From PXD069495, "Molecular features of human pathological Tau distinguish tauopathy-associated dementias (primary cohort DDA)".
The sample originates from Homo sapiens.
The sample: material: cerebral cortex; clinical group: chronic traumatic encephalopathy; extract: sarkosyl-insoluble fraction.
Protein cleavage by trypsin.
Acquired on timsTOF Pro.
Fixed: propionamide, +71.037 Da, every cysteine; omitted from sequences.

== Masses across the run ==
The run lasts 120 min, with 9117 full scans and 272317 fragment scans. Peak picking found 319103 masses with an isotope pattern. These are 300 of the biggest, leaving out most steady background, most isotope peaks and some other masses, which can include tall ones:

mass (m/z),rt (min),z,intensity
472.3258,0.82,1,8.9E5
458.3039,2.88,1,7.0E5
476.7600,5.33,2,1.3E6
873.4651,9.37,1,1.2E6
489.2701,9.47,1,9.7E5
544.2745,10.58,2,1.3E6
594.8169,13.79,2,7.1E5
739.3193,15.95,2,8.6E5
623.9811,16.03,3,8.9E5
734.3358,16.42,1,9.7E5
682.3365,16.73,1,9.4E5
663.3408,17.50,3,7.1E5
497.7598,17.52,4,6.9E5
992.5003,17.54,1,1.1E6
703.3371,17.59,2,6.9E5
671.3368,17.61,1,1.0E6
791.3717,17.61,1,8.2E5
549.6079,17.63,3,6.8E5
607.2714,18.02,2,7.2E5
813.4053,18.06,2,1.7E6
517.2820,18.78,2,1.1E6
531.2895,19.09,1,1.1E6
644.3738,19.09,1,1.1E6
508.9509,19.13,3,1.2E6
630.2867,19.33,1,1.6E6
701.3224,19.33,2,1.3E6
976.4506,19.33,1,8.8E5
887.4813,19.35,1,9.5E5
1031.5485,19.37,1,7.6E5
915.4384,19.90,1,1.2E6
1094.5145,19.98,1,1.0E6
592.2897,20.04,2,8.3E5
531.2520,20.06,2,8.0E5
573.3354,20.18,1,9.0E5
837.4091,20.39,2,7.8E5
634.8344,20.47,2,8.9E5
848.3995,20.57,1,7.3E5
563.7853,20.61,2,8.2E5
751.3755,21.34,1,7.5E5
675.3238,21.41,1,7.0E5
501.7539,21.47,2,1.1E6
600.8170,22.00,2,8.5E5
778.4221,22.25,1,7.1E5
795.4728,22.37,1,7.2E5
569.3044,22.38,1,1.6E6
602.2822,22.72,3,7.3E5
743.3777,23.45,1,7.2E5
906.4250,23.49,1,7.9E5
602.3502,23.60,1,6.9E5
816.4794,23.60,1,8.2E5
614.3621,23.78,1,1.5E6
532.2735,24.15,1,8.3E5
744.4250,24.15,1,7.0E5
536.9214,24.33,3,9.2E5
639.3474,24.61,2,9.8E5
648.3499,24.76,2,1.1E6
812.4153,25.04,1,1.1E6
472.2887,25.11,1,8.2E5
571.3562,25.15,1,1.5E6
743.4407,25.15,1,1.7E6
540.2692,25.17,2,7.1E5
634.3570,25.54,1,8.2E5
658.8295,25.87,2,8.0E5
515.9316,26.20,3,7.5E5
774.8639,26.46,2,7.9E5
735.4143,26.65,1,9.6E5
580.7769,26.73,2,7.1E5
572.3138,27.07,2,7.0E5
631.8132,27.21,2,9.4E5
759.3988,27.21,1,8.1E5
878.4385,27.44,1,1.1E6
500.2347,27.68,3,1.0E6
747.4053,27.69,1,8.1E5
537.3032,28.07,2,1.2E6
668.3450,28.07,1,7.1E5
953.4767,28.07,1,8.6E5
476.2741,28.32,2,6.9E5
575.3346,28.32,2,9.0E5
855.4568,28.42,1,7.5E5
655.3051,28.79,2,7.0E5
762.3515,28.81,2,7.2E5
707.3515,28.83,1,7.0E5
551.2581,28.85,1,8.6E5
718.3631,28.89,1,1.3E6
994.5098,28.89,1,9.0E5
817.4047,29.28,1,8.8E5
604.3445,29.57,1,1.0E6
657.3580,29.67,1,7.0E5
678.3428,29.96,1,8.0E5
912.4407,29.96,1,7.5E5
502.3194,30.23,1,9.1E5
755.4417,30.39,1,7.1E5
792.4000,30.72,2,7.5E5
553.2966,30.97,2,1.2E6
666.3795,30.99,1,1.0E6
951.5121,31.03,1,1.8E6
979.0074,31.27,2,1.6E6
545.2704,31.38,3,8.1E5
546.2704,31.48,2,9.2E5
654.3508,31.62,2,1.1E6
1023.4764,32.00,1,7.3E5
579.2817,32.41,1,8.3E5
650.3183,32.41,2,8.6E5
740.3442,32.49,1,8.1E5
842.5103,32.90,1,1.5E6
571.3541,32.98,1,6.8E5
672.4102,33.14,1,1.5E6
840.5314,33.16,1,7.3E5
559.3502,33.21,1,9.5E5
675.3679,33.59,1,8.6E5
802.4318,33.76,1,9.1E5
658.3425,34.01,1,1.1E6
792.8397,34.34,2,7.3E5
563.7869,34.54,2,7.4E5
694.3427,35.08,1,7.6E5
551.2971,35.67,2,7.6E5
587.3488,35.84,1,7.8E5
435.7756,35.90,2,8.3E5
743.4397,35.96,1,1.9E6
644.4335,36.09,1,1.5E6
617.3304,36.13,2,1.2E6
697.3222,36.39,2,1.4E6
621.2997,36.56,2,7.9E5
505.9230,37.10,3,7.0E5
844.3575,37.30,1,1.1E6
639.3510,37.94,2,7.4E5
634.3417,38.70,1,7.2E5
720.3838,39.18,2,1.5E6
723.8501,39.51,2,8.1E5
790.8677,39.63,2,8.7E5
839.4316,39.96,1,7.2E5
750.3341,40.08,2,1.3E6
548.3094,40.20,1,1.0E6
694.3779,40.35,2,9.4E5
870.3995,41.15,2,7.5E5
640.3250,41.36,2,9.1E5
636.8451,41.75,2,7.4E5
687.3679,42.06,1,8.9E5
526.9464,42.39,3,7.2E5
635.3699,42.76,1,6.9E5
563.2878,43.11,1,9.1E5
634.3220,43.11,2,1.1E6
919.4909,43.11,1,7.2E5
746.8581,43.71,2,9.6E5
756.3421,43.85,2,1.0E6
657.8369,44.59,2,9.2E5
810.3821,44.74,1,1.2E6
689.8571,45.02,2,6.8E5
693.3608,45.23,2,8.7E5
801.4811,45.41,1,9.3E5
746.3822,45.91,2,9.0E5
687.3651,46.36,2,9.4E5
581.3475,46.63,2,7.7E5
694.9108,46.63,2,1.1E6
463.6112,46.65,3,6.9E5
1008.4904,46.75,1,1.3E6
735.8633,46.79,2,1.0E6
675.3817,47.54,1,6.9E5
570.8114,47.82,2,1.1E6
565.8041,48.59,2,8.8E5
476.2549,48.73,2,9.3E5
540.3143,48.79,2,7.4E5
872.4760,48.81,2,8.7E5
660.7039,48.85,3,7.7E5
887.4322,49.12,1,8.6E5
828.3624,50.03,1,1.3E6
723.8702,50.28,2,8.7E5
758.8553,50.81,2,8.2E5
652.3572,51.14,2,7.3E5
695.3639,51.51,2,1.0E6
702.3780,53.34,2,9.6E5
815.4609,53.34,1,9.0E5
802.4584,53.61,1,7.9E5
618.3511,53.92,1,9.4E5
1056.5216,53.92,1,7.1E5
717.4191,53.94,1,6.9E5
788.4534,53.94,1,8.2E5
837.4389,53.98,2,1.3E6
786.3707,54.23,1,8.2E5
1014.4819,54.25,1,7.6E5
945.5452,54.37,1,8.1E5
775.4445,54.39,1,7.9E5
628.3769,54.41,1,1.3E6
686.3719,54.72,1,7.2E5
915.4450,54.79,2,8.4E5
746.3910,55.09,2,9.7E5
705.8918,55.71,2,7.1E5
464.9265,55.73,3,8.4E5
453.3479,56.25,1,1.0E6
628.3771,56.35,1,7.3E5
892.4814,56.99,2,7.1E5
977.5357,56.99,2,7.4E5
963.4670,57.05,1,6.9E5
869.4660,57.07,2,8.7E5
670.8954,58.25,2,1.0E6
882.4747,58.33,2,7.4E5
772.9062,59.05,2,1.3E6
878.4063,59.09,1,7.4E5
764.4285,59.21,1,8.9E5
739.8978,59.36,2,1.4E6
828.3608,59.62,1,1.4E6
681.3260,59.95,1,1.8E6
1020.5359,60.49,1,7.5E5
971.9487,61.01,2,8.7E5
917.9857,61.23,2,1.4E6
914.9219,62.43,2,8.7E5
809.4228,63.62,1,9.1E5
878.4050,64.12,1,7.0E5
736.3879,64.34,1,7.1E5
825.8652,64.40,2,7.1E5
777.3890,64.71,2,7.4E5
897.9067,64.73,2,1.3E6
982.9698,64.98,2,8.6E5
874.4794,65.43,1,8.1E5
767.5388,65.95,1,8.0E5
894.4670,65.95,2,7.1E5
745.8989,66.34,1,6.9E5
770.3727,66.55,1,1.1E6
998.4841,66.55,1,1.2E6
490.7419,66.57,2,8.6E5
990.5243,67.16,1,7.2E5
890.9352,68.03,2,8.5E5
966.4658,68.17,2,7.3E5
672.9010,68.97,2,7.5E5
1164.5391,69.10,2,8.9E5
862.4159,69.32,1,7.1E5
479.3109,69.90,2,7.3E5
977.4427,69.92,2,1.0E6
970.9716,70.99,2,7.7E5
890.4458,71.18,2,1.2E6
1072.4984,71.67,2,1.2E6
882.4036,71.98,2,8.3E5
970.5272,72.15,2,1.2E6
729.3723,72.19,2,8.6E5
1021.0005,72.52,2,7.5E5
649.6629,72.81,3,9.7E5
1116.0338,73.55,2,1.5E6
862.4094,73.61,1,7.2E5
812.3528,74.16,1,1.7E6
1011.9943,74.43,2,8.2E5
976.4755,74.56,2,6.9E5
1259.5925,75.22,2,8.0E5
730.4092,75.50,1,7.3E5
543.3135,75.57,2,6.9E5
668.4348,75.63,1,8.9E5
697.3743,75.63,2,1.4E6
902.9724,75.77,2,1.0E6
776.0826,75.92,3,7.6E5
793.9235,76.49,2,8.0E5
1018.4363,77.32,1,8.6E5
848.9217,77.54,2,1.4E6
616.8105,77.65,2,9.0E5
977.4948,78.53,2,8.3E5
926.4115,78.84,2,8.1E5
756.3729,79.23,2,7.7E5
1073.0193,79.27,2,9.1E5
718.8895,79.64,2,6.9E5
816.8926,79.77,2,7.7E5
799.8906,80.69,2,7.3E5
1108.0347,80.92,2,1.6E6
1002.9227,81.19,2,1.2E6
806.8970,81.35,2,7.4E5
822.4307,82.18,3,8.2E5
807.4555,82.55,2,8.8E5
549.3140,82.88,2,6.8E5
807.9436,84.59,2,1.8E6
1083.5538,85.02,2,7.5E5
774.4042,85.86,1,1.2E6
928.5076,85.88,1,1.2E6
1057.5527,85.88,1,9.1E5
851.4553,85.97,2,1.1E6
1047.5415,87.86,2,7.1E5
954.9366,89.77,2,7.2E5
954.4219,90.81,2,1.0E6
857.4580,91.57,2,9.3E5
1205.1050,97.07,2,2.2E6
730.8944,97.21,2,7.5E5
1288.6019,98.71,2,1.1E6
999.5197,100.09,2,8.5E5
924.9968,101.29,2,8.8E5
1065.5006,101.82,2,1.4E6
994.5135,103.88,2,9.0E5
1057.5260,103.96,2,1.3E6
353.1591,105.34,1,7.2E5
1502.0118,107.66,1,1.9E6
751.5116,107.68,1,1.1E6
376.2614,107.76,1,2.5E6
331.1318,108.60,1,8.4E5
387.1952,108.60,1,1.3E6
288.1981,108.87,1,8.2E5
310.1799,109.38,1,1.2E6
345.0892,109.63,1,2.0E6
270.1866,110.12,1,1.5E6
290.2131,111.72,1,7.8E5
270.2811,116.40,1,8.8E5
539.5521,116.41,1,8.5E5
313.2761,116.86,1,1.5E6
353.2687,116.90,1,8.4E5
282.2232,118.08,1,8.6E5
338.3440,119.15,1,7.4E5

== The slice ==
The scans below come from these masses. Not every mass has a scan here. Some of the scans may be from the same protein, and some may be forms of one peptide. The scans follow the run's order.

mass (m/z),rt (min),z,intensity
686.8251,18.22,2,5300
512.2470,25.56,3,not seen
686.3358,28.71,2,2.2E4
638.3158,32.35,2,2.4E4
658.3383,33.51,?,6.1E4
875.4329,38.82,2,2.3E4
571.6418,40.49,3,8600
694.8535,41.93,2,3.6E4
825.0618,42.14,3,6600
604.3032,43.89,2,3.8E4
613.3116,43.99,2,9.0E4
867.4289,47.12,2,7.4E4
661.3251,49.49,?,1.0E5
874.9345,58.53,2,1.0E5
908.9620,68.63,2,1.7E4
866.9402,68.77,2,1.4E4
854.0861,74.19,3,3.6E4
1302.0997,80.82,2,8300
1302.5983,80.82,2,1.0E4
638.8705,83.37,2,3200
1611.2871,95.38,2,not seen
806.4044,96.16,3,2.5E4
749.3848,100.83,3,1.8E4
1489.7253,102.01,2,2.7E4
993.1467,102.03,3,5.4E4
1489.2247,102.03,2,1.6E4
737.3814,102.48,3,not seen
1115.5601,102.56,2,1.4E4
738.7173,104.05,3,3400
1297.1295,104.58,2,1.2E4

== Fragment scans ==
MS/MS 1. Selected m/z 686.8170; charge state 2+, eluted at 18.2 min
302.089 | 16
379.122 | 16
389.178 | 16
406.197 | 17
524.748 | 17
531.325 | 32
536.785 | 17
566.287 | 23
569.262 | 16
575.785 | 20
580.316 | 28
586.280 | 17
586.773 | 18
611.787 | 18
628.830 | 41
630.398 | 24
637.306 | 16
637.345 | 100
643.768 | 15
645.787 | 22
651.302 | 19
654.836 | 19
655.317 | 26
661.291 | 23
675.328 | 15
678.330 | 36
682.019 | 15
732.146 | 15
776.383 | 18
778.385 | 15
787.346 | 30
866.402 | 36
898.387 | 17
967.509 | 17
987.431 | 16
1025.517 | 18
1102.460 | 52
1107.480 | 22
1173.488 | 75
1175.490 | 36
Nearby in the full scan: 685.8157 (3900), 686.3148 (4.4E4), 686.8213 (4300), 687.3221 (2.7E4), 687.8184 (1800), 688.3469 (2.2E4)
Candidate: AKADAECYTAMK
ID confidence: 90%
From: Erlin-2 (ERLIN2, O94905)
Interpreted peaks: 1173.488 y10, 1102.460 y9, 787.346 y6, 651.302 y11++, 898.387 y7-H2O, 586.280 b6, 569.262 b6-NH3, 987.431 y8

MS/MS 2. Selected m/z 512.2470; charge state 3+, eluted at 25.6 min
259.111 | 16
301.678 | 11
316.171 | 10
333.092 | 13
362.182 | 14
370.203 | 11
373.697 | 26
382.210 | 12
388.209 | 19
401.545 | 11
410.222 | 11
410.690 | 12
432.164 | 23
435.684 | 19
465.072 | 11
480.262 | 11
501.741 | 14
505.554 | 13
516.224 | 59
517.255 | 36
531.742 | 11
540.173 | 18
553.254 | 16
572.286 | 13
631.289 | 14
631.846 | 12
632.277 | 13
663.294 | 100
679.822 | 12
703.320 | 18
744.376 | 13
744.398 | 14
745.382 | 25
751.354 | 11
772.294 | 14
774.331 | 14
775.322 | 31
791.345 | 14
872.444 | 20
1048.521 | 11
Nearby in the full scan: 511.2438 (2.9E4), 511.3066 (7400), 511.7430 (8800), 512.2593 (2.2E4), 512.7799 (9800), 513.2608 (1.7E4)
Candidate: IHHELNQFCSVH
ID confidence: 85%
From: Erlin-2 (ERLIN2, O94905)
Interpreted peaks: 663.294 y5, 516.224 y4, 517.255 b4, 872.444 b7, 388.209 b3, 774.331 y6-NH3, 791.345 y6, 501.741 b8-NH3++, 744.376 b6, 632.277 b10-NH3++, 370.203 b3-H2O

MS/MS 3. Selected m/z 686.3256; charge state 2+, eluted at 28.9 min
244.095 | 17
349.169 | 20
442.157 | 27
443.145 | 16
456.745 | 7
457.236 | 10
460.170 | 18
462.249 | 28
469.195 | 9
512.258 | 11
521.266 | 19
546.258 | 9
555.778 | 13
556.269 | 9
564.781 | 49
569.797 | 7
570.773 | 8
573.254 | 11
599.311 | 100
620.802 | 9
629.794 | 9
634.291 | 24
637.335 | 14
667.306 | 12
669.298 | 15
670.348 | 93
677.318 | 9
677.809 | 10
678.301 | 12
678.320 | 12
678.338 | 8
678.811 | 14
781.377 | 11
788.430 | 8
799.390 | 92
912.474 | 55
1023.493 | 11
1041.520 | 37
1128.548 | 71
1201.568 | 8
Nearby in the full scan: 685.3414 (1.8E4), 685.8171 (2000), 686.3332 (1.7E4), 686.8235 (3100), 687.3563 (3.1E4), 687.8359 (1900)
Candidate: NESELEAHLCR
ID confidence: 99%
From: Cytoskeleton-associated protein 5 (CKAP5, Q14008)
Interpreted peaks: 599.311 y4, 670.348 y5, 799.390 y6, 1128.548 y9, 912.474 y7, 564.781 y9++, 1041.520 y8, 462.249 y3, 442.157 b4-H2O, 349.169 y2, 521.266 y8++, 460.170 b4, 244.095 b2, 443.145 b4-NH3, 555.778 y9-H2O++, 781.377 y6-H2O, 1023.493 b9, 512.258 y8-H2O++, 573.254 b5, 677.809 p-NH3++, 556.269 y9-NH3++, 677.318 p-H2O++, 456.745 y7++

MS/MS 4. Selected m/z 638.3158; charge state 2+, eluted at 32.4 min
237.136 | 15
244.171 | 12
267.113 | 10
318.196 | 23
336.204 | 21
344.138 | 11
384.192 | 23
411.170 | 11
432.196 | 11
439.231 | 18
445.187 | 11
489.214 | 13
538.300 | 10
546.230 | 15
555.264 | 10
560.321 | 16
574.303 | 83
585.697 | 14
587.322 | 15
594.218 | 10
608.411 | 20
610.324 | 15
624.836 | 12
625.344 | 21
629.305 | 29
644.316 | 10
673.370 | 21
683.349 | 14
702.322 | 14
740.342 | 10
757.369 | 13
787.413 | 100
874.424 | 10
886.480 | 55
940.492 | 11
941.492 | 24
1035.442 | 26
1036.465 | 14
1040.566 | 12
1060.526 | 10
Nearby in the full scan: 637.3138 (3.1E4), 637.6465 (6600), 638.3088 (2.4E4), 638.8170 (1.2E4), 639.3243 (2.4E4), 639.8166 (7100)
Candidate: GGTCVNVGCVPK
ID confidence: 90%
From: Glutathione reductase, mitochondrial (GSR, P00390)
Interpreted peaks: 787.413 y7, 574.303 y5, 886.480 y8, 629.305 p-H2O++, 673.370 y6, 702.322 b7, 489.214 b5, 445.187 internal NVGC, 1060.526 y9

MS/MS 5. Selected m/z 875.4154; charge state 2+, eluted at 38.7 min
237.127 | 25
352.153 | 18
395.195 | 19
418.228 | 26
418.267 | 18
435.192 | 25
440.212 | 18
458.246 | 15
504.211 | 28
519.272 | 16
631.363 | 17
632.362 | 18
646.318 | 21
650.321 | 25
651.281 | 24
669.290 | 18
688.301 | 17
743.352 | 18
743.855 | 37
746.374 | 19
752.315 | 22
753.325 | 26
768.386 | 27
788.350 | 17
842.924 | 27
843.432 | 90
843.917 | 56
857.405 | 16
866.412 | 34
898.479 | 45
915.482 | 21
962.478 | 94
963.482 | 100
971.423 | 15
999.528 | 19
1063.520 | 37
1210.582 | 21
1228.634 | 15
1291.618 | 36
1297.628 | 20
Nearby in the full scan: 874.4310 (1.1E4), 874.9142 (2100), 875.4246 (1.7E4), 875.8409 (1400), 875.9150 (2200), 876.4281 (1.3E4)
Candidate: TYSTSFTPM[Oxidation]YHAVTK
ID confidence: 99%
From: Glutathione reductase, mitochondrial (GSR, P00390)
Interpreted peaks: 963.482 y8 M+1, 962.478 y8, 898.479 y8-CH4SO, 1063.520 y9, 866.412 p-H2O++, 237.127 a2, 435.192 b4-H2O, 1210.582 y10, 1297.628 y11, 999.528 y9-CH4SO, 743.352 y13++, 352.153 b3, 418.267 y4, 669.290 b6-H2O, 788.350 b7

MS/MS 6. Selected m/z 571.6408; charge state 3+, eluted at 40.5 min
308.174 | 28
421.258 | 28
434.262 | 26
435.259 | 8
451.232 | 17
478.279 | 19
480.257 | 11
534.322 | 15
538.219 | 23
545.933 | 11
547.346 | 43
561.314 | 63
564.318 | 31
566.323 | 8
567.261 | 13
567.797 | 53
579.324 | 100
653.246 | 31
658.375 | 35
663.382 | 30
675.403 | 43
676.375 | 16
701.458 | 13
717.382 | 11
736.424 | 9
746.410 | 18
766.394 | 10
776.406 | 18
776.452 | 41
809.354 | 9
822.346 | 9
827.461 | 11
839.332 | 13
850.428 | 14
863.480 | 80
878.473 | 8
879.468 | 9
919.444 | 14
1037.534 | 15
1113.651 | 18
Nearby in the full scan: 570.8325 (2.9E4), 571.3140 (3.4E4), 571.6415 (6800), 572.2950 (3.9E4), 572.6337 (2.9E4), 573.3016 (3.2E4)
Candidate: AHVIGTPCSTQISSLK
ID confidence: 99%
From: Oligodendrocyte-myelin glycoprotein (OMG, P23515)
Interpreted peaks: 579.324 b6, 863.480 y8, 561.314 b6-H2O, 567.797 y10++, 547.346 y5, 675.403 y6, 776.452 y7, 658.375 b7-H2O, 308.174 b3, 421.258 b4, 434.262 y4, 478.279 b5, 676.375 b7, 1037.534 y9, 850.428 b8, 919.444 b9-H2O

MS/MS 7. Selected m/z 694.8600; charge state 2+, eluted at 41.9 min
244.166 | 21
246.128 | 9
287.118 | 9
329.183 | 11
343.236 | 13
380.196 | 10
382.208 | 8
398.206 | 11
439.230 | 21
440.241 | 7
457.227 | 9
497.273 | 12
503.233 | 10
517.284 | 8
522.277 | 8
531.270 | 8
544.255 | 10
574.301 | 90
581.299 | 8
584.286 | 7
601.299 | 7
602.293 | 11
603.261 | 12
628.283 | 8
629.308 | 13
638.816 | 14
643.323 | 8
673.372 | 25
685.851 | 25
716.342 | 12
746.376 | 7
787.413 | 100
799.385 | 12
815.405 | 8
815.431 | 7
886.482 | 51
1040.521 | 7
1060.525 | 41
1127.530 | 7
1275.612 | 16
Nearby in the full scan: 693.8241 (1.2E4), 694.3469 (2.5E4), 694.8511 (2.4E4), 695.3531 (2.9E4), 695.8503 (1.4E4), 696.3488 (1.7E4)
Relative to scan 4, the neutral mass is about 113.09 Da heavier. The peaks in common include that scan's y5, y6, y7, y8 and y9. Shifted by that mass: scan 4's b5 to 602.293 (b6 here), b7 to 815.405 (b8 here).
Candidate: LGGTCVNVGCVPK
ID confidence: 99%
From: Glutathione reductase, mitochondrial (GSR, P00390)
Interpreted peaks: 787.413 y7, 574.301 y5, 886.482 y8, 1060.525 y9, 685.851 p-H2O++, 673.372 y6, 244.166 y2, 1275.612 y12, 629.308 y12-H2O++, 343.236 y3, 716.342 b7, 329.183 b4, 602.293 b6, 503.233 b5, 517.284 y4, 815.405 b8, 581.299 y10++, 601.299 y11-NH3++, 1127.530 b11-H2O, 584.286 b6-H2O

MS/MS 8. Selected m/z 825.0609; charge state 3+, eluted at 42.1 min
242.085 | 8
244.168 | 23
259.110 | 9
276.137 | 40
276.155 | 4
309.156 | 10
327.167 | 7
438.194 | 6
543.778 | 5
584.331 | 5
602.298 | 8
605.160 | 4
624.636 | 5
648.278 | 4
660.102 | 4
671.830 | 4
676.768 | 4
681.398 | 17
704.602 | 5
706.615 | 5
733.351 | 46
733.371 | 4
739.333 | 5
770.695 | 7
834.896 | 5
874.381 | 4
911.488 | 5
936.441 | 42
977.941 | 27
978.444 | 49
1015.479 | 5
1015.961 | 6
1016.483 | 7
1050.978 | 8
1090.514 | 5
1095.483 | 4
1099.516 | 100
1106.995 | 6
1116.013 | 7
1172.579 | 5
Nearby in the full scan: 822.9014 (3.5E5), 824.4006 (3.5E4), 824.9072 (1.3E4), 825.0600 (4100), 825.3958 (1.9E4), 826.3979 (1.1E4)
Candidate: FQPASAPAEDCISSSTEPKPDPK
ID confidence: 90%
From: Cytoskeleton-associated protein 5 (CKAP5, Q14008)
Interpreted peaks: 1099.516 y21++, 733.351 y21+++, 936.441 y17++, 276.137 b2, 244.168 y2, 681.398 y6, 259.110 b2-NH3, 1050.978 y20++, 602.298 b6, 327.167 internal PASA, 1106.995 b21-NH3++, 1015.479 y19++, 584.331 y5, 911.488 y8, 1090.514 y21-H2O++, 1172.579 y11

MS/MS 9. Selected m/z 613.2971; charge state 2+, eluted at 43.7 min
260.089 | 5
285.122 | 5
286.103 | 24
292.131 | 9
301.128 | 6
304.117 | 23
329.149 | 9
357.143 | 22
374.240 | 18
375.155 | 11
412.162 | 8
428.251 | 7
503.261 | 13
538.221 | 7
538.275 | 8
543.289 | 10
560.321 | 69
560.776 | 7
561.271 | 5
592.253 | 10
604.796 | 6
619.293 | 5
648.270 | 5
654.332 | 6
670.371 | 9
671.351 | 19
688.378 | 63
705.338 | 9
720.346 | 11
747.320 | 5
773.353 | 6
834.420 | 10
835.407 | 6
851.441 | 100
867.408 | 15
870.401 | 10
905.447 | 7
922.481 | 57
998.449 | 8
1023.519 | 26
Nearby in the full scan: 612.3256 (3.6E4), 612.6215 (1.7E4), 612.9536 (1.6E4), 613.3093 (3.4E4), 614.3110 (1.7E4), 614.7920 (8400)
Candidate: SDTAYQWNLK
ID confidence: 99%
From: Oligodendrocyte-myelin glycoprotein (OMG, P23515)
Interpreted peaks: 851.441 y6, 560.321 y4, 688.378 y5, 922.481 y7, 1023.519 y8, 286.103 b3-H2O, 304.117 b3, 357.143 b4-H2O, 671.351 y5-NH3, 374.240 y3, 503.261 y8-H2O++, 375.155 b4, 834.420 y6-NH3, 543.289 y4-NH3, 592.253 internal YQWN, 292.131 internal YQ, 560.776 y9-H2O++, 538.221 b5, 905.447 y7-NH3, 301.128 internal WN, 561.271 y9-NH3++, 648.270 b6-H2O

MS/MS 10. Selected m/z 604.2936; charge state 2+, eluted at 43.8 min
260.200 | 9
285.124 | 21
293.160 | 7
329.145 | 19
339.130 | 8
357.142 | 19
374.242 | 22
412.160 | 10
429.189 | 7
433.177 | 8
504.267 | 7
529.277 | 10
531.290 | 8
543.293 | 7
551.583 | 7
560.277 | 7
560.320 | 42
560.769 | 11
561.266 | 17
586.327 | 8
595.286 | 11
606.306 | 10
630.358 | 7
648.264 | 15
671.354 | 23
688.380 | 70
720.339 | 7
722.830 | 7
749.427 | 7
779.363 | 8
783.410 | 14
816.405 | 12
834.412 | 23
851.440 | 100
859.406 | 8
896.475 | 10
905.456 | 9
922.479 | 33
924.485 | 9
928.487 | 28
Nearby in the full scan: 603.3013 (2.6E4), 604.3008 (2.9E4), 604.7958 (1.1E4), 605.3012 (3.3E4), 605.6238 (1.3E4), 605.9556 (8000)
Candidate: SDT[Dehydrated]AYQWNLK
ID confidence: 40%
Competing matches: SD[Dehydrated]TAYQWNLK 25%; S[Dehydrated]DTAYQWNLK 25%
From: Oligodendrocyte-myelin glycoprotein (OMG, P23515)
Interpreted peaks (first sequence): 851.440 y6, 688.380 y5, 560.320 y4, 922.479 y7, 671.354 y5-NH3, 834.412 y6-NH3, 374.242 y3, 329.145 a4, 357.142 b4, 648.264 b6, 595.286 p-H2O++, 560.769 y9++, 260.200 y2, 905.456 y7-NH3, 339.130 b4-H2O, 429.189 internal QWN, 543.293 y4-NH3

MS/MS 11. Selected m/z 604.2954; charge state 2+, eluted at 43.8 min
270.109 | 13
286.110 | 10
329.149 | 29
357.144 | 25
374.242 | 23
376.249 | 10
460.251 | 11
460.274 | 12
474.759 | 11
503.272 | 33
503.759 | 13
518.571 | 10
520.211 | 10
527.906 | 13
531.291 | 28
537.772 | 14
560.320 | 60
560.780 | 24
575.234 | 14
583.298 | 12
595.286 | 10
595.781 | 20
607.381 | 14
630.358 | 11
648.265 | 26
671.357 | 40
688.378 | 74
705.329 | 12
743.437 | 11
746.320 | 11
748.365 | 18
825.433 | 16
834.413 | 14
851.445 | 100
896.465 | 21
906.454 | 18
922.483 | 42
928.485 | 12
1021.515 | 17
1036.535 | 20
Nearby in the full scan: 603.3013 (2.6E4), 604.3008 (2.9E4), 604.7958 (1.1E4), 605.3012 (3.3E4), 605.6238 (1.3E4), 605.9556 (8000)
Relative to scan 9, the neutral mass is about 18.00 Da lighter. Recurring here: that scan's y3, y4, y5, y6 and y7. Shifted by that mass: that scan's b3 to 286.110, b4 to 357.144, b5 to 520.211.
Candidate: SDT[Dehydrated]AYQWNLK
ID confidence: 50%
Competing matches: SD[Dehydrated]TAYQWNLK 20%; S[Dehydrated]DTAYQWNLK 15%
From: Oligodendrocyte-myelin glycoprotein (OMG, P23515)
Interpreted peaks (first sequence): 851.445 y6, 688.378 y5, 560.320 y4, 922.483 y7, 671.357 y5-NH3, 503.272 y8++, 329.149 a4, 648.265 b6, 357.144 b4, 560.780 y9++, 374.242 y3, 595.781 p-NH3++, 834.413 y6-NH3, 270.109 internal DT[Dehydrated]A, 286.110 b3, 520.211 b5, 595.286 p-H2O++

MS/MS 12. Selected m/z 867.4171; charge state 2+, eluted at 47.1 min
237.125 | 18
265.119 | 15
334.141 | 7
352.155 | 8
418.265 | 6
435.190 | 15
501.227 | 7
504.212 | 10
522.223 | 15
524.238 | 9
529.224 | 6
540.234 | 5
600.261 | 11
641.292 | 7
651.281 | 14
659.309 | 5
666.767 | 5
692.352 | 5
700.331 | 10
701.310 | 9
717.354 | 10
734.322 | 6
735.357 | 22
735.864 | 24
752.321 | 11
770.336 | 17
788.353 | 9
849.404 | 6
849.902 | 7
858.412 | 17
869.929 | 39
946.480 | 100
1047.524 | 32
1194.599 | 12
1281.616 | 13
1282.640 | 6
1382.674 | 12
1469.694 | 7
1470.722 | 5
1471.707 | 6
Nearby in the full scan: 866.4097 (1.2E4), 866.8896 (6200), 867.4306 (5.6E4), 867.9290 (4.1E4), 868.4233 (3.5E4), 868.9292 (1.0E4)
Against scan 5, the neutral mass is about 16.00 Da lighter. Recurring here: that scan's b3, b7 and y4. Shifted by that mass, divided by the ion's charge: scan 5's y8 to 946.480, y9 to 1047.524, y10 to 1194.599, y11 to 1281.616, y13++ to 735.357.
Candidate: TYSTSFTPMYHAVTK
ID confidence: 99%
From: Glutathione reductase, mitochondrial (GSR, P00390)
Interpreted peaks: 946.480 y8, 1047.524 y9, 735.864 y13++ M+1, 735.357 y13++, 237.125 a2, 858.412 p-H2O++, 770.336 b7-H2O, 265.119 b2, 522.223 b5-H2O, 435.190 b4-H2O, 1281.616 y11, 1382.674 y12, 1194.599 y10, 600.261 internal PMYHA, 788.353 b7, 352.155 b3, 1469.694 y13, 334.141 b3-H2O, 418.265 y4, 529.224 internal PMYH, 540.234 b5

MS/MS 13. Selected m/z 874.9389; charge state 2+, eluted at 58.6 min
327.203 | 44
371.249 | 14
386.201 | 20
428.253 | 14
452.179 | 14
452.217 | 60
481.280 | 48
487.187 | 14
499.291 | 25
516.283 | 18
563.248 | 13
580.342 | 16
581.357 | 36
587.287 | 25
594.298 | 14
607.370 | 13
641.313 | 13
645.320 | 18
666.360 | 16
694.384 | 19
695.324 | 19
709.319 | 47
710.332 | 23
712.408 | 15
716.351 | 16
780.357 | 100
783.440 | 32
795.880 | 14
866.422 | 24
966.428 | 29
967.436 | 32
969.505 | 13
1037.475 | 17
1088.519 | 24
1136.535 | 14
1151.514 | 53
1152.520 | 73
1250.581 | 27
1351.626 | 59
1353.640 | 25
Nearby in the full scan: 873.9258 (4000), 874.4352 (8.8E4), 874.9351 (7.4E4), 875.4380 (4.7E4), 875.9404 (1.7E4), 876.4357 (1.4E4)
Candidate: AAALATVNAWAEQTGM[Oxidation]K
ID confidence: 99%
From: Cytoskeleton-associated protein 5 (CKAP5, Q14008)
Interpreted peaks: 780.357 y7, 1152.520 y10 M+1, 452.217 y4, 1351.626 y12, 1151.514 y10, 481.280 b6-H2O, 709.319 y6, 327.203 b4, 783.440 b9, 967.436 y8 M+1, 966.428 y8, 1250.581 y11, 499.291 b6, 866.422 p-NH3++, 386.201 internal ATVN, 694.384 b8-H2O, 645.320 y6-CH4SO, 1037.475 y9, 580.342 b7-H2O, 712.408 b8, 969.505 b10, 563.248 y5-NH3

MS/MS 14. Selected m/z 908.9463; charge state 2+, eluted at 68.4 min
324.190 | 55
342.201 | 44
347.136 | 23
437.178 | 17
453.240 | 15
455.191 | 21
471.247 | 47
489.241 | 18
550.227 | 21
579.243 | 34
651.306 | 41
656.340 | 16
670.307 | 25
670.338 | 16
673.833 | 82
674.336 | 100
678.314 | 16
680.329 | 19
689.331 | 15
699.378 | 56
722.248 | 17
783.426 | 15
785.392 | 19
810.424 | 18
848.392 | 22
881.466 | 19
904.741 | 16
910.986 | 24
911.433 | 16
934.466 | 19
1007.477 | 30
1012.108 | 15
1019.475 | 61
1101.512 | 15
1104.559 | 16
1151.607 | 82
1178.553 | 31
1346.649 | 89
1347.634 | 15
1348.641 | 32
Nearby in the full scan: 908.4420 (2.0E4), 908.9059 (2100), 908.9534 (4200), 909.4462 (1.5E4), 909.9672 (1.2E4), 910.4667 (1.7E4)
Candidate: EIVEPELSIEVCEEK
ID confidence: 90%
From: Cytoskeleton-associated protein 5 (CKAP5, Q14008)
Interpreted peaks: 674.336 y11++ M+1, 1346.649 y11, 673.833 y11++, 324.190 b3-H2O, 471.247 b4, 342.201 b3, 579.243 y4, 1007.477 y8, 810.424 b7, 678.314 y5, 453.240 b4-H2O

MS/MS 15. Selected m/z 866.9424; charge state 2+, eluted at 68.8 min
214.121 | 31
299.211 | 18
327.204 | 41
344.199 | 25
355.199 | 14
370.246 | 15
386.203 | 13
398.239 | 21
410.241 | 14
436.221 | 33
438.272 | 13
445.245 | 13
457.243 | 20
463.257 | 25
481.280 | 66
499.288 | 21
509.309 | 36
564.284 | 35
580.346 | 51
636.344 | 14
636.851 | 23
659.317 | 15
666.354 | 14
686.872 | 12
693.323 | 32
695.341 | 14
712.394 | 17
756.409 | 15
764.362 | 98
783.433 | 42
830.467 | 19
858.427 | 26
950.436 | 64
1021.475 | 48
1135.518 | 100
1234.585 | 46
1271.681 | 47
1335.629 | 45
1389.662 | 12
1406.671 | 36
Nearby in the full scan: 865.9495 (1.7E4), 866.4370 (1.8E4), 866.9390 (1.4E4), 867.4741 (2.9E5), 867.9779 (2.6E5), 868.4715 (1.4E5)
Against scan 13, the neutral mass is about 15.99 Da lighter. Recurring here: scan 13's b4, b6, b8 and b9. Shifted by that mass: scan 13's y4 to 436.221, y6 to 693.323, y7 to 764.362, y8 to 950.436, y9 to 1021.475.
Candidate: AAALATVNAWAEQTGMK
ID confidence: 99%
From: Cytoskeleton-associated protein 5 (CKAP5, Q14008)
Interpreted peaks: 1135.518 y10, 764.362 y7, 481.280 b6-H2O, 950.436 y8, 580.346 b7-H2O, 1021.475 y9, 1234.585 y11, 1335.629 y12, 783.433 b9, 327.204 b4, 1406.671 y13, 564.284 y5, 436.221 y4, 693.323 y6, 214.121 b3, 858.427 p-NH3++, 398.239 b5, 499.288 b6, 712.394 b8, 659.317 y12-H2O++, 370.246 a5, 386.203 internal ATVN

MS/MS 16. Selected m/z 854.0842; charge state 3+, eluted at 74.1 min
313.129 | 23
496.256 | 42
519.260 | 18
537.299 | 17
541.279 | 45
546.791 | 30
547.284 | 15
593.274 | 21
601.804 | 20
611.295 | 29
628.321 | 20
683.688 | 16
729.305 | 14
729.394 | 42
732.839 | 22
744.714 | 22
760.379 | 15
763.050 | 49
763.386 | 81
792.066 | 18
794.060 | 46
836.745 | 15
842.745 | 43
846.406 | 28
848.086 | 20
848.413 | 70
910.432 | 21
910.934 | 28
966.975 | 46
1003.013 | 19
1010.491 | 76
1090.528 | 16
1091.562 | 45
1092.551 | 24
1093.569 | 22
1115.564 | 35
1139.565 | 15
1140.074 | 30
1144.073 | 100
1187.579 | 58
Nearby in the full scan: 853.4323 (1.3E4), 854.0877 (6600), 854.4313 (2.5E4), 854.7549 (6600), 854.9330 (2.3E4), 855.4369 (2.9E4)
Candidate: WSTRAAAGMRPASSATAASSQLEPR
ID confidence: 60%
From: Isoform 2 of Four and a half LIM domains protein 2 (FHL2, Q14192-2), if the peptide is right
Interpreted peaks: 1144.073 y23++, 848.413 p-NH3+++, 1187.579 y24++, 729.394 y6, 1093.569 y22++, 848.086 p-H2O+++, 792.066 y24+++

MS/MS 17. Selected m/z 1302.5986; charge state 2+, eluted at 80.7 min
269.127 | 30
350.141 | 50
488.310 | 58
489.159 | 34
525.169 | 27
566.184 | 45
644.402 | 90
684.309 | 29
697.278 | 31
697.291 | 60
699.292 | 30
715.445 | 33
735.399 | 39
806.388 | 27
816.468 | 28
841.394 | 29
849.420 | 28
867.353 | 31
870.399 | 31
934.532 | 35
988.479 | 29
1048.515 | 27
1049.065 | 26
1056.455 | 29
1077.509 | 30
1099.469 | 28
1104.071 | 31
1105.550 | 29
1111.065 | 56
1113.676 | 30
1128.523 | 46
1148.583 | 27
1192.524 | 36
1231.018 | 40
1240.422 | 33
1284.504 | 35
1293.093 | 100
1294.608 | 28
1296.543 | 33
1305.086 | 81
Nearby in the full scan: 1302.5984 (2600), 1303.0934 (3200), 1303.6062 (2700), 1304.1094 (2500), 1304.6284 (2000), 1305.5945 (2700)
Candidate: SFDSM[Oxidation]ISTNCTEELENAGVEVLK via the M+1 peak
ID confidence: 40%
Competing matches: SFDSM[Oxidation]ISTN[Deamidated]CTEELENAGVEVLK 10%; SFDSM[Oxidation]ISTNCTEELEN[Deamidated]AGVEVLK 10%
From: Glutathione reductase, mitochondrial (GSR, P00390), if the peptide is right
Interpreted peaks (first sequence): 1293.093 p-H2O++, 644.402 y6, 697.291 b6, 488.310 y4, 350.141 b3, 715.445 y7, 867.353 b8-H2O

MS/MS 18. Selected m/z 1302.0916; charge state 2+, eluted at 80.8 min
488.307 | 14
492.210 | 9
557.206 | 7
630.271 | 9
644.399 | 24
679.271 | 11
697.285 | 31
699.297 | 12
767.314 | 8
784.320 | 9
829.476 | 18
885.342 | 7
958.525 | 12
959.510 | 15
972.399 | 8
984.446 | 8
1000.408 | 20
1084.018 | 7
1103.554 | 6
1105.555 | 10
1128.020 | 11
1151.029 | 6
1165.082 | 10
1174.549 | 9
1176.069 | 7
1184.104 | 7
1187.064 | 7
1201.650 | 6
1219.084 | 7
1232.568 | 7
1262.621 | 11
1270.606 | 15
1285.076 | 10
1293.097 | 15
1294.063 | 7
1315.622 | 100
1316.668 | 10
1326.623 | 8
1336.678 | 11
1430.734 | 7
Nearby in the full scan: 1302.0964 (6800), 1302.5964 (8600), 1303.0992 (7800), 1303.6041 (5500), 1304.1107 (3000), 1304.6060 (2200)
Candidate: SFDSM[Oxidation]ISTNCTEELENAGVEVLK
ID confidence: 90%
From: Glutathione reductase, mitochondrial (GSR, P00390)
Interpreted peaks: 697.285 b6, 644.399 y6, 829.476 y8, 1293.097 p-H2O++, 488.307 y4, 958.525 y9, 679.271 b6-H2O, 784.320 b7, 1084.018 y19++, 1430.734 y13

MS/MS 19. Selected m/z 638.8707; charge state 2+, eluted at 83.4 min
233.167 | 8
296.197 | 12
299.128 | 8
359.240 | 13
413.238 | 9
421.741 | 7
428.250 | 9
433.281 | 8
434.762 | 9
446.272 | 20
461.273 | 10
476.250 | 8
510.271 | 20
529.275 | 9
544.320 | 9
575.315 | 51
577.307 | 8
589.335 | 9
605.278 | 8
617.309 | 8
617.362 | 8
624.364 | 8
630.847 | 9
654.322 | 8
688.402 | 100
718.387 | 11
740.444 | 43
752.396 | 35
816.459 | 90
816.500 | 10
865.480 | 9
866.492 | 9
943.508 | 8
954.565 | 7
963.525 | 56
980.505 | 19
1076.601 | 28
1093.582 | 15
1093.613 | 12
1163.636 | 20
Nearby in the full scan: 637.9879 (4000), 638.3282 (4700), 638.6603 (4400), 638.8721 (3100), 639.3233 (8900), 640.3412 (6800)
Candidate: ISLFQIESLAR
ID confidence: 99%
From: Cytoskeleton-associated protein 5 (CKAP5, Q14008)
Interpreted peaks: 688.402 y6, 816.459 y7, 963.525 y8, 575.315 y5, 1076.601 y9, 1163.636 y10, 446.272 y4, 359.240 y3, 296.197 b3-H2O, 461.273 b4, 589.335 b5, 433.281 a4, 476.250 internal SLFQ

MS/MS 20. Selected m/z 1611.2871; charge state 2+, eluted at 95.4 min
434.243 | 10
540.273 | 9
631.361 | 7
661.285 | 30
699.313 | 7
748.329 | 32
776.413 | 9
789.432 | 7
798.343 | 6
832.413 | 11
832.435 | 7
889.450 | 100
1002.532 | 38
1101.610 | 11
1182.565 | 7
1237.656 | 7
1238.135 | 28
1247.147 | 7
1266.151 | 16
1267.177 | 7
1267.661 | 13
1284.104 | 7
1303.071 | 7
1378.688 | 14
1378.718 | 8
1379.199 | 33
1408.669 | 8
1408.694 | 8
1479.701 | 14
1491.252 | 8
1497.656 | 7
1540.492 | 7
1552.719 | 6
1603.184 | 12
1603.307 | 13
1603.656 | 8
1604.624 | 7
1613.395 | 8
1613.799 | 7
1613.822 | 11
Candidate: [Gln->pyro-Glu]-QEPQPQGPPPAAGAVASYDYLVIGGGSGGLASAR
ID confidence: 90%
From: Glutathione reductase, mitochondrial (GSR, P00390)
Interpreted peaks: 889.450 y11, 1002.532 y12, 748.329 b7, 1266.151 y28++, 1479.701 b16, 1101.610 y13, 434.243 internal PPPAA, 1491.252 y32++, 1408.694 b15, 1378.718 y30++, 832.435 y10, 1237.656 y27++, 631.361 y7

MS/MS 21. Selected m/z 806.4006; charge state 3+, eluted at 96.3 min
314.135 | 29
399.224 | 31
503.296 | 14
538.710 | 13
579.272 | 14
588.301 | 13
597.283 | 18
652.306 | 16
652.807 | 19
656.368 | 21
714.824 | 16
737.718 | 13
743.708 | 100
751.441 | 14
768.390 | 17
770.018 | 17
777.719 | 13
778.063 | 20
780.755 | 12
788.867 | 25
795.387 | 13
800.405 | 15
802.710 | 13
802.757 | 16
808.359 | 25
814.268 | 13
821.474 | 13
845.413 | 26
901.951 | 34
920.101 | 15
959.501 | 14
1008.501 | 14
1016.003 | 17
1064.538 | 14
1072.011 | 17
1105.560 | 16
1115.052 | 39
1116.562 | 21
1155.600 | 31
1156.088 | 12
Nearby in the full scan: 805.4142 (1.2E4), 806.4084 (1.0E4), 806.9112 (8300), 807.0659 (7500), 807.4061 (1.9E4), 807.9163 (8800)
Candidate: STPTDLILCVPHLYSCLEDR
ID confidence: 85%
From: Cytoskeleton-associated protein 5 (CKAP5, Q14008)
Interpreted peaks: 743.708 y18+++, 1115.052 y18++, 901.951 y14++, 314.135 internal PTD, 845.413 y13++, 788.867 y12++, 652.807 y10++ M+1, 597.283 b6-H2O, 1016.003 y16++, 652.306 y10++, 800.405 p-H2O+++, 1064.538 b18++

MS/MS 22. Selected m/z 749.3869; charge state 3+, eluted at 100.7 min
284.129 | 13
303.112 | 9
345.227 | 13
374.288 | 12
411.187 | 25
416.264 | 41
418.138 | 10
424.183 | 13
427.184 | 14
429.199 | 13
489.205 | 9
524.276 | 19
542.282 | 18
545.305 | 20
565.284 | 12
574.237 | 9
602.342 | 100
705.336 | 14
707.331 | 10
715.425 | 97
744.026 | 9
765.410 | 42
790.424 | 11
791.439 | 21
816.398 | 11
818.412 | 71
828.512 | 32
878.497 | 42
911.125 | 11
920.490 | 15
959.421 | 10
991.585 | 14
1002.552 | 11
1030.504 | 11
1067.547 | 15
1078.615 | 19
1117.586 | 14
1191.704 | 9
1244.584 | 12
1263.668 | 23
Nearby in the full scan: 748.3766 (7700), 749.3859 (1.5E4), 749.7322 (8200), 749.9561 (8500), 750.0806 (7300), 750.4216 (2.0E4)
Candidate: LPVM[Oxidation]TM[Oxidation]IPDVDCLLWAIGR
ID confidence: 99%
From: Glutathione reductase, mitochondrial (GSR, P00390)
Interpreted peaks: 602.342 y5, 715.425 y6, 818.412 b7, 416.264 y4, 828.512 y7, 705.336 b6, 427.184 internal PDVD, 1117.586 y9, 345.227 y3, 1244.584 b11, 1002.552 y8, 1030.504 b9, 790.424 a7

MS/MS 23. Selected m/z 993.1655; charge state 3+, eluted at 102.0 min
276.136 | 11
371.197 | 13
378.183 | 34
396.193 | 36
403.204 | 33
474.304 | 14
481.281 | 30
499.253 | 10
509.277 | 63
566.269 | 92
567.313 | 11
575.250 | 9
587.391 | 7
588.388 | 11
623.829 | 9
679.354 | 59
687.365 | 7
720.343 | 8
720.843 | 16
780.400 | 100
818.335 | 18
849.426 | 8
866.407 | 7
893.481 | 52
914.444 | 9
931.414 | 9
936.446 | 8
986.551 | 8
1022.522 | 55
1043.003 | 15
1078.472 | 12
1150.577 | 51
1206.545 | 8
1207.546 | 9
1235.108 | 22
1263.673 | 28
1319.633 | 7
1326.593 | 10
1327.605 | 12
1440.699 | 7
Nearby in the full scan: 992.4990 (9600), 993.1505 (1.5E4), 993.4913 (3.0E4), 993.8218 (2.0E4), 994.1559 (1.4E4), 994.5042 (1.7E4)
Candidate: FTFIPDQSFDQLFQLQEITLYNNR
ID confidence: 99%
From: Oligodendrocyte-myelin glycoprotein (OMG, P23515)
Interpreted peaks: 780.400 y6, 566.269 y4, 509.277 b4, 679.354 y5, 1022.522 y8, 893.481 y7, 1150.577 y9, 396.193 b3, 378.183 b3-H2O, 403.204 y3, 481.281 a4, 1263.673 y10, 1235.108 y20++, 1327.605 b11 M+1, 276.136 internal FQ, 499.253 internal QLQE, 1326.593 b11, 575.250 internal PDQSF, 623.829 y10-NH3++, 849.426 b7, 936.446 b8, 687.365 y11-H2O++

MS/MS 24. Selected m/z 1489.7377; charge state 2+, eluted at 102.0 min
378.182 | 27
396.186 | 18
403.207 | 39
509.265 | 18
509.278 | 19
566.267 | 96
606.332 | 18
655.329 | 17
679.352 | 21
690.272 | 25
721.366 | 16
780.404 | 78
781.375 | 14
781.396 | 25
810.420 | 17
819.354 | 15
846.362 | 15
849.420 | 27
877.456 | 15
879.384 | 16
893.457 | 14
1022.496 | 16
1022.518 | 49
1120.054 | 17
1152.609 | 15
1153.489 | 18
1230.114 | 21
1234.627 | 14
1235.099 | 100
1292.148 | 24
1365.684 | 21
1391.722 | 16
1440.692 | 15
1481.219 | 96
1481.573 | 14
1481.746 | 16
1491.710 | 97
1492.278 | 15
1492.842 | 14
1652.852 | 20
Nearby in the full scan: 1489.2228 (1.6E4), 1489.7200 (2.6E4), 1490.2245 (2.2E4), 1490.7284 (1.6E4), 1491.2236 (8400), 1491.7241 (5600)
Candidate: FTFIPDQSFDQLFQLQEITLYNNR via the M+1 peak
ID confidence: 35%
Competing matches: FTFIPDQSFDQ[Deamidated]LFQLQEITLYNNR 25%; FTFIPDQSFDQLFQLQ[Deamidated]EITLYNNR 10%; FTFIPDQSFDQLFQ[Deamidated]LQEITLYNNR 5%
From: Oligodendrocyte-myelin glycoprotein (OMG, P23515), if the peptide is right
Interpreted peaks (first sequence): 1235.099 y20++, 566.267 y4, 780.404 y6, 1022.518 y8, 403.207 y3, 849.420 b7, 378.182 b3-H2O, 690.272 internal PDQSFD, 679.352 y5, 509.278 b4, 606.332 b5, 396.186 b3, 1120.054 y18-H2O++, 1391.722 y11, 721.366 b6

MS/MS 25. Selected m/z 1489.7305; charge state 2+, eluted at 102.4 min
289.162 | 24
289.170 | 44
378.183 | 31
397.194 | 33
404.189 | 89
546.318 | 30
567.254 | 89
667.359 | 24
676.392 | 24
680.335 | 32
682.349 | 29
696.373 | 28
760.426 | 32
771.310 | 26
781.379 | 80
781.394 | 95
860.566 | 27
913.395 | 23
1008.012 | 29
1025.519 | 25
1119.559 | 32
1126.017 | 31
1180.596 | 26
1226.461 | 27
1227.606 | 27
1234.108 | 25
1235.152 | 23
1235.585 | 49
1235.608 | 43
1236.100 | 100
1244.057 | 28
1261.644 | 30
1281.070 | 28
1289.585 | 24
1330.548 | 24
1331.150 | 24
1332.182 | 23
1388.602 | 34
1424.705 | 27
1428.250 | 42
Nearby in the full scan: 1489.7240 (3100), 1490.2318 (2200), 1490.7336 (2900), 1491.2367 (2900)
Relative to scan 23, the neutral mass is about 0.97 Da heavier. Shifted by that mass, divided by the ion's charge: that scan's y4 to 567.254, y5 to 680.335, y6 to 781.379, y20++ to 1235.608.
Candidate: FTFIPDQSFDQLFQLQEITLYN[Deamidated]NR
ID confidence: 80%
Competing matches: FTFIPDQSFDQLFQLQEITLYNN[Deamidated]R 5%
From: Oligodendrocyte-myelin glycoprotein (OMG, P23515)
Interpreted peaks (first sequence): 1236.100 y20++ M+1, 567.254 y4, 404.189 y3, 781.379 y6, 1235.608 y20++, 680.335 y5, 378.183 b3-H2O, 289.162 y2

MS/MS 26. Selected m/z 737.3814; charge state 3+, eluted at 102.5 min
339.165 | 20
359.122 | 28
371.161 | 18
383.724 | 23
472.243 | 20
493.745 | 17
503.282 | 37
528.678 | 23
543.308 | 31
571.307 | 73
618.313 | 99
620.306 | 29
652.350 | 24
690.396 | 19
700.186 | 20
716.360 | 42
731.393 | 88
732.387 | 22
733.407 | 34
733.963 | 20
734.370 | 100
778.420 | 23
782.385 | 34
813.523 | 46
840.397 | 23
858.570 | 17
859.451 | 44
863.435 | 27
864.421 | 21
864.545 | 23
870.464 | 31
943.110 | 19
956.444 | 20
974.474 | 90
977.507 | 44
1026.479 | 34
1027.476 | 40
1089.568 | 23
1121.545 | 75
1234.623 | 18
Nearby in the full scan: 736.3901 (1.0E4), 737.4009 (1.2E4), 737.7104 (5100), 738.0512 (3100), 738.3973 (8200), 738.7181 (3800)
Candidate: TLQEVYIELFDQIDENLK
ID confidence: 99%
From: Erlin-2 (ERLIN2, O94905) (or a close relative)
Interpreted peaks: 734.370 b6, 618.313 y5, 974.474 y8, 731.393 y6, 1121.545 y9, 571.307 b5, 859.451 y7, 716.360 b6-H2O, 503.282 y4, 359.122 internal DEN, 1089.568 b9, 472.243 b4, 1234.623 y10

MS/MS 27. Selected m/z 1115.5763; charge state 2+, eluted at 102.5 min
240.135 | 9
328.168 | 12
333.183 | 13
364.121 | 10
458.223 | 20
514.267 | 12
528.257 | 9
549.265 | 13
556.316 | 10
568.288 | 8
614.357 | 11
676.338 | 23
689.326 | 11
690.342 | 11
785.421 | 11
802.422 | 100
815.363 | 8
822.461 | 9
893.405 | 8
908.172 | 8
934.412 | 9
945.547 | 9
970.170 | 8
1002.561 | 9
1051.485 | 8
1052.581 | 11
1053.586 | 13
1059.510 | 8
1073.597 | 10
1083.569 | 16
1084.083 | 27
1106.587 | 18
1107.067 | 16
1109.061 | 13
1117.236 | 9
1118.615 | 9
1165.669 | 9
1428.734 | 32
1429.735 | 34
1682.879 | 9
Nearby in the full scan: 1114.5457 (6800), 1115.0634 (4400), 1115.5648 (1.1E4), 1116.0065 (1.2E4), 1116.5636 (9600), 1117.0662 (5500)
Candidate: LPVMTM[Oxidation]IPDVDCLLWAIGR
ID confidence: 30%
Competing matches: LPVM[Oxidation]TMIPDVDCLLWAIGR 25%
From: Glutathione reductase, mitochondrial (GSR, P00390), if the peptide is right
Interpreted peaks (first sequence): 802.422 b7, 1429.735 y12 M+1, 1428.734 y12, 1106.587 p-H2O++, 1107.067 p-NH3++, 1083.569 p-CH4SO++, 328.168 internal PVM, 689.326 b6, 1002.561 y8

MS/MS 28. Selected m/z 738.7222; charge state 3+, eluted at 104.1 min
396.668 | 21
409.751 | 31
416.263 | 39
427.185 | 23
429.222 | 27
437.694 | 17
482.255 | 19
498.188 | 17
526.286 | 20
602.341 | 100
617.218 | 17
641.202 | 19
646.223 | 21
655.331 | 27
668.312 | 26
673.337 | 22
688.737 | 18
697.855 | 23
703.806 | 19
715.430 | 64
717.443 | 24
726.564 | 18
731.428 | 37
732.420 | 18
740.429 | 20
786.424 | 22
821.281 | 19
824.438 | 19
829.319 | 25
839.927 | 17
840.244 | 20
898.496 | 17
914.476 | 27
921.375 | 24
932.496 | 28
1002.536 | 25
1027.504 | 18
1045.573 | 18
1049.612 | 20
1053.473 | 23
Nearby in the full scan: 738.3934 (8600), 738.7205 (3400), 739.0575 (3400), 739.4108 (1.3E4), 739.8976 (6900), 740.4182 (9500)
Relative to scan 22, this peptide measures about 31.99 Da lighter. The peaks in common include scan 22's y4, y5, y6 and y8. Moved by the same mass: scan 22's b6 to 673.337, b7 to 786.424.
Candidate: LPVMTMIPDVDCLLWAIGR
ID confidence: 90%
From: Glutathione reductase, mitochondrial (GSR, P00390)
Interpreted peaks: 602.341 y5, 715.430 y6, 416.263 y4, 655.331 b6-H2O, 1002.536 y8, 427.185 internal PDVD, 673.337 b6, 786.424 b7

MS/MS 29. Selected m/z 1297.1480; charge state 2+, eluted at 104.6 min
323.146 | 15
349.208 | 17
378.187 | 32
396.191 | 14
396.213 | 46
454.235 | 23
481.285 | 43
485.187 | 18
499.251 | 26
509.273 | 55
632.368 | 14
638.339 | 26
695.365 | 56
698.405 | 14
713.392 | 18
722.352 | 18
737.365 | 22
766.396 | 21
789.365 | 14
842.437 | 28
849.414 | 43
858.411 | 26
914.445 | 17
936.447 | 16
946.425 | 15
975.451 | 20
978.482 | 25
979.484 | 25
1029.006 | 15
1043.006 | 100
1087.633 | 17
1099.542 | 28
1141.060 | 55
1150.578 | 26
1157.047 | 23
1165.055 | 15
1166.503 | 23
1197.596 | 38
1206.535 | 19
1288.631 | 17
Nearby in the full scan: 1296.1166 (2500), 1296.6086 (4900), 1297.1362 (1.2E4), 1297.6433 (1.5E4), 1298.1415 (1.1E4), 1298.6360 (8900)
Against scan 23, this peptide measures about 384.19 Da lighter. The peaks in common include that scan's b3, b4, b7 and b8. Moved by the same mass: that scan's y6 to 396.213 (y3 here), y8 to 638.339 (y5 here), y9 to 766.396 (y6 here).
Candidate: FTFIPDQSFDQLFQLQEITLY
ID confidence: 90%
From: Oligodendrocyte-myelin glycoprotein (OMG, P23515)
Interpreted peaks: 509.273 b4, 396.213 y3, 849.414 b7, 638.339 y5, 499.251 internal QLQE, 766.396 y6, 1288.631 p-NH3++, 936.447 b8, 396.191 b3

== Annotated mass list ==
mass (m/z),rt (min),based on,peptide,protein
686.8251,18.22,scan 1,AKADAECYTAMK,ERLIN2
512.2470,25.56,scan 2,IHHELNQFCSVH,ERLIN2
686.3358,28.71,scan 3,NESELEAHLCR,CKAP5
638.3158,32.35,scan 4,GGTCVNVGCVPK,GSR
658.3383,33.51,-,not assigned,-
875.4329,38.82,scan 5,TYSTSFTPM[Oxidation]YHAVTK,GSR
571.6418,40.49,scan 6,AHVIGTPCSTQISSLK,OMG
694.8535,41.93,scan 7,LGGTCVNVGCVPK,GSR
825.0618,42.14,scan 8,FQPASAPAEDCISSSTEPKPDPK,CKAP5
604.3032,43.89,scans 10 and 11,SDT[Dehydrated]AYQWNLK (site uncertain),OMG
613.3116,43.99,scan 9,SDTAYQWNLK,OMG
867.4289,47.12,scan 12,TYSTSFTPMYHAVTK,GSR
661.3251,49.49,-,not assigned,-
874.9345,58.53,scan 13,AAALATVNAWAEQTGM[Oxidation]K,CKAP5
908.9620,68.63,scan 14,EIVEPELSIEVCEEK,CKAP5
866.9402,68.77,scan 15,AAALATVNAWAEQTGMK,CKAP5
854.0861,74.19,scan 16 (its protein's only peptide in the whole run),WSTRAAAGMRPASSATAASSQLEPR (uncertain),"FHL2, if the peptide is right (rests on one peptide)"
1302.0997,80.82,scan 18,SFDSM[Oxidation]ISTNCTEELENAGVEVLK,GSR
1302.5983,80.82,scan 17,SFDSM[Oxidation]ISTNCTEELENAGVEVLK via the M+1 peak (only a guess),"GSR, if the peptide is right"
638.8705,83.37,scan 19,ISLFQIESLAR,CKAP5
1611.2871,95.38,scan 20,[Gln->pyro-Glu]-QEPQPQGPPPAAGAVASYDYLVIGGGSGGLASAR,GSR
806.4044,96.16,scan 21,STPTDLILCVPHLYSCLEDR,CKAP5
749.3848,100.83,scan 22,LPVM[Oxidation]TM[Oxidation]IPDVDCLLWAIGR,GSR
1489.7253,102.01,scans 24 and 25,FTFIPDQSFDQLFQLQEITLYN[Deamidated]NR (site uncertain),OMG
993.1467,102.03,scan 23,FTFIPDQSFDQLFQLQEITLYNNR,OMG
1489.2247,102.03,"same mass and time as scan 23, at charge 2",FTFIPDQSFDQLFQLQEITLYNNR,OMG
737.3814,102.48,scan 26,TLQEVYIELFDQIDENLK,ERLIN2 (or a close relative)
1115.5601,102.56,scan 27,LPVMTM[Oxidation]IPDVDCLLWAIGR (only a guess),"GSR, if the peptide is right"
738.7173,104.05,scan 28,LPVMTMIPDVDCLLWAIGR,GSR
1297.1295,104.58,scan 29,FTFIPDQSFDQLFQLQEITLY,OMG

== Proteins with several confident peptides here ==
- Scans 1, 2 and 26: 3 peptides of Erlin-2 (ERLIN2, O94905). These scans cover residues 120-149 and 256-267 of its 339 residues. 1 of the peptides could also come from a close relative.
- Scans 3, 8, 13, 14, 15, 19 and 21: 6 peptides of Cytoskeleton-associated protein 5 (CKAP5, Q14008). These scans cover residues 581-595, 959-975, 1011-1030, 1103-1125, 1622-1632 and 1786-1796 of its 2032 residues.
- Scans 4, 5, 7, 12, 18, 20, 22 and 28: 6 peptides of Glutathione reductase, mitochondrial (GSR, P00390). These scans cover residues 48-81, 98-110, 269-291, 317-335 and 442-456 of its 522 residues. Scans 17 and 27 may belong here too.
- Scans 6, 9, 10, 11, 23, 25 and 29: 4 peptides of Oligodendrocyte-myelin glycoprotein (OMG, P23515). These scans cover residues 117-126, 203-226 and 247-262 of its 440 residues. Scan 24 may belong here too.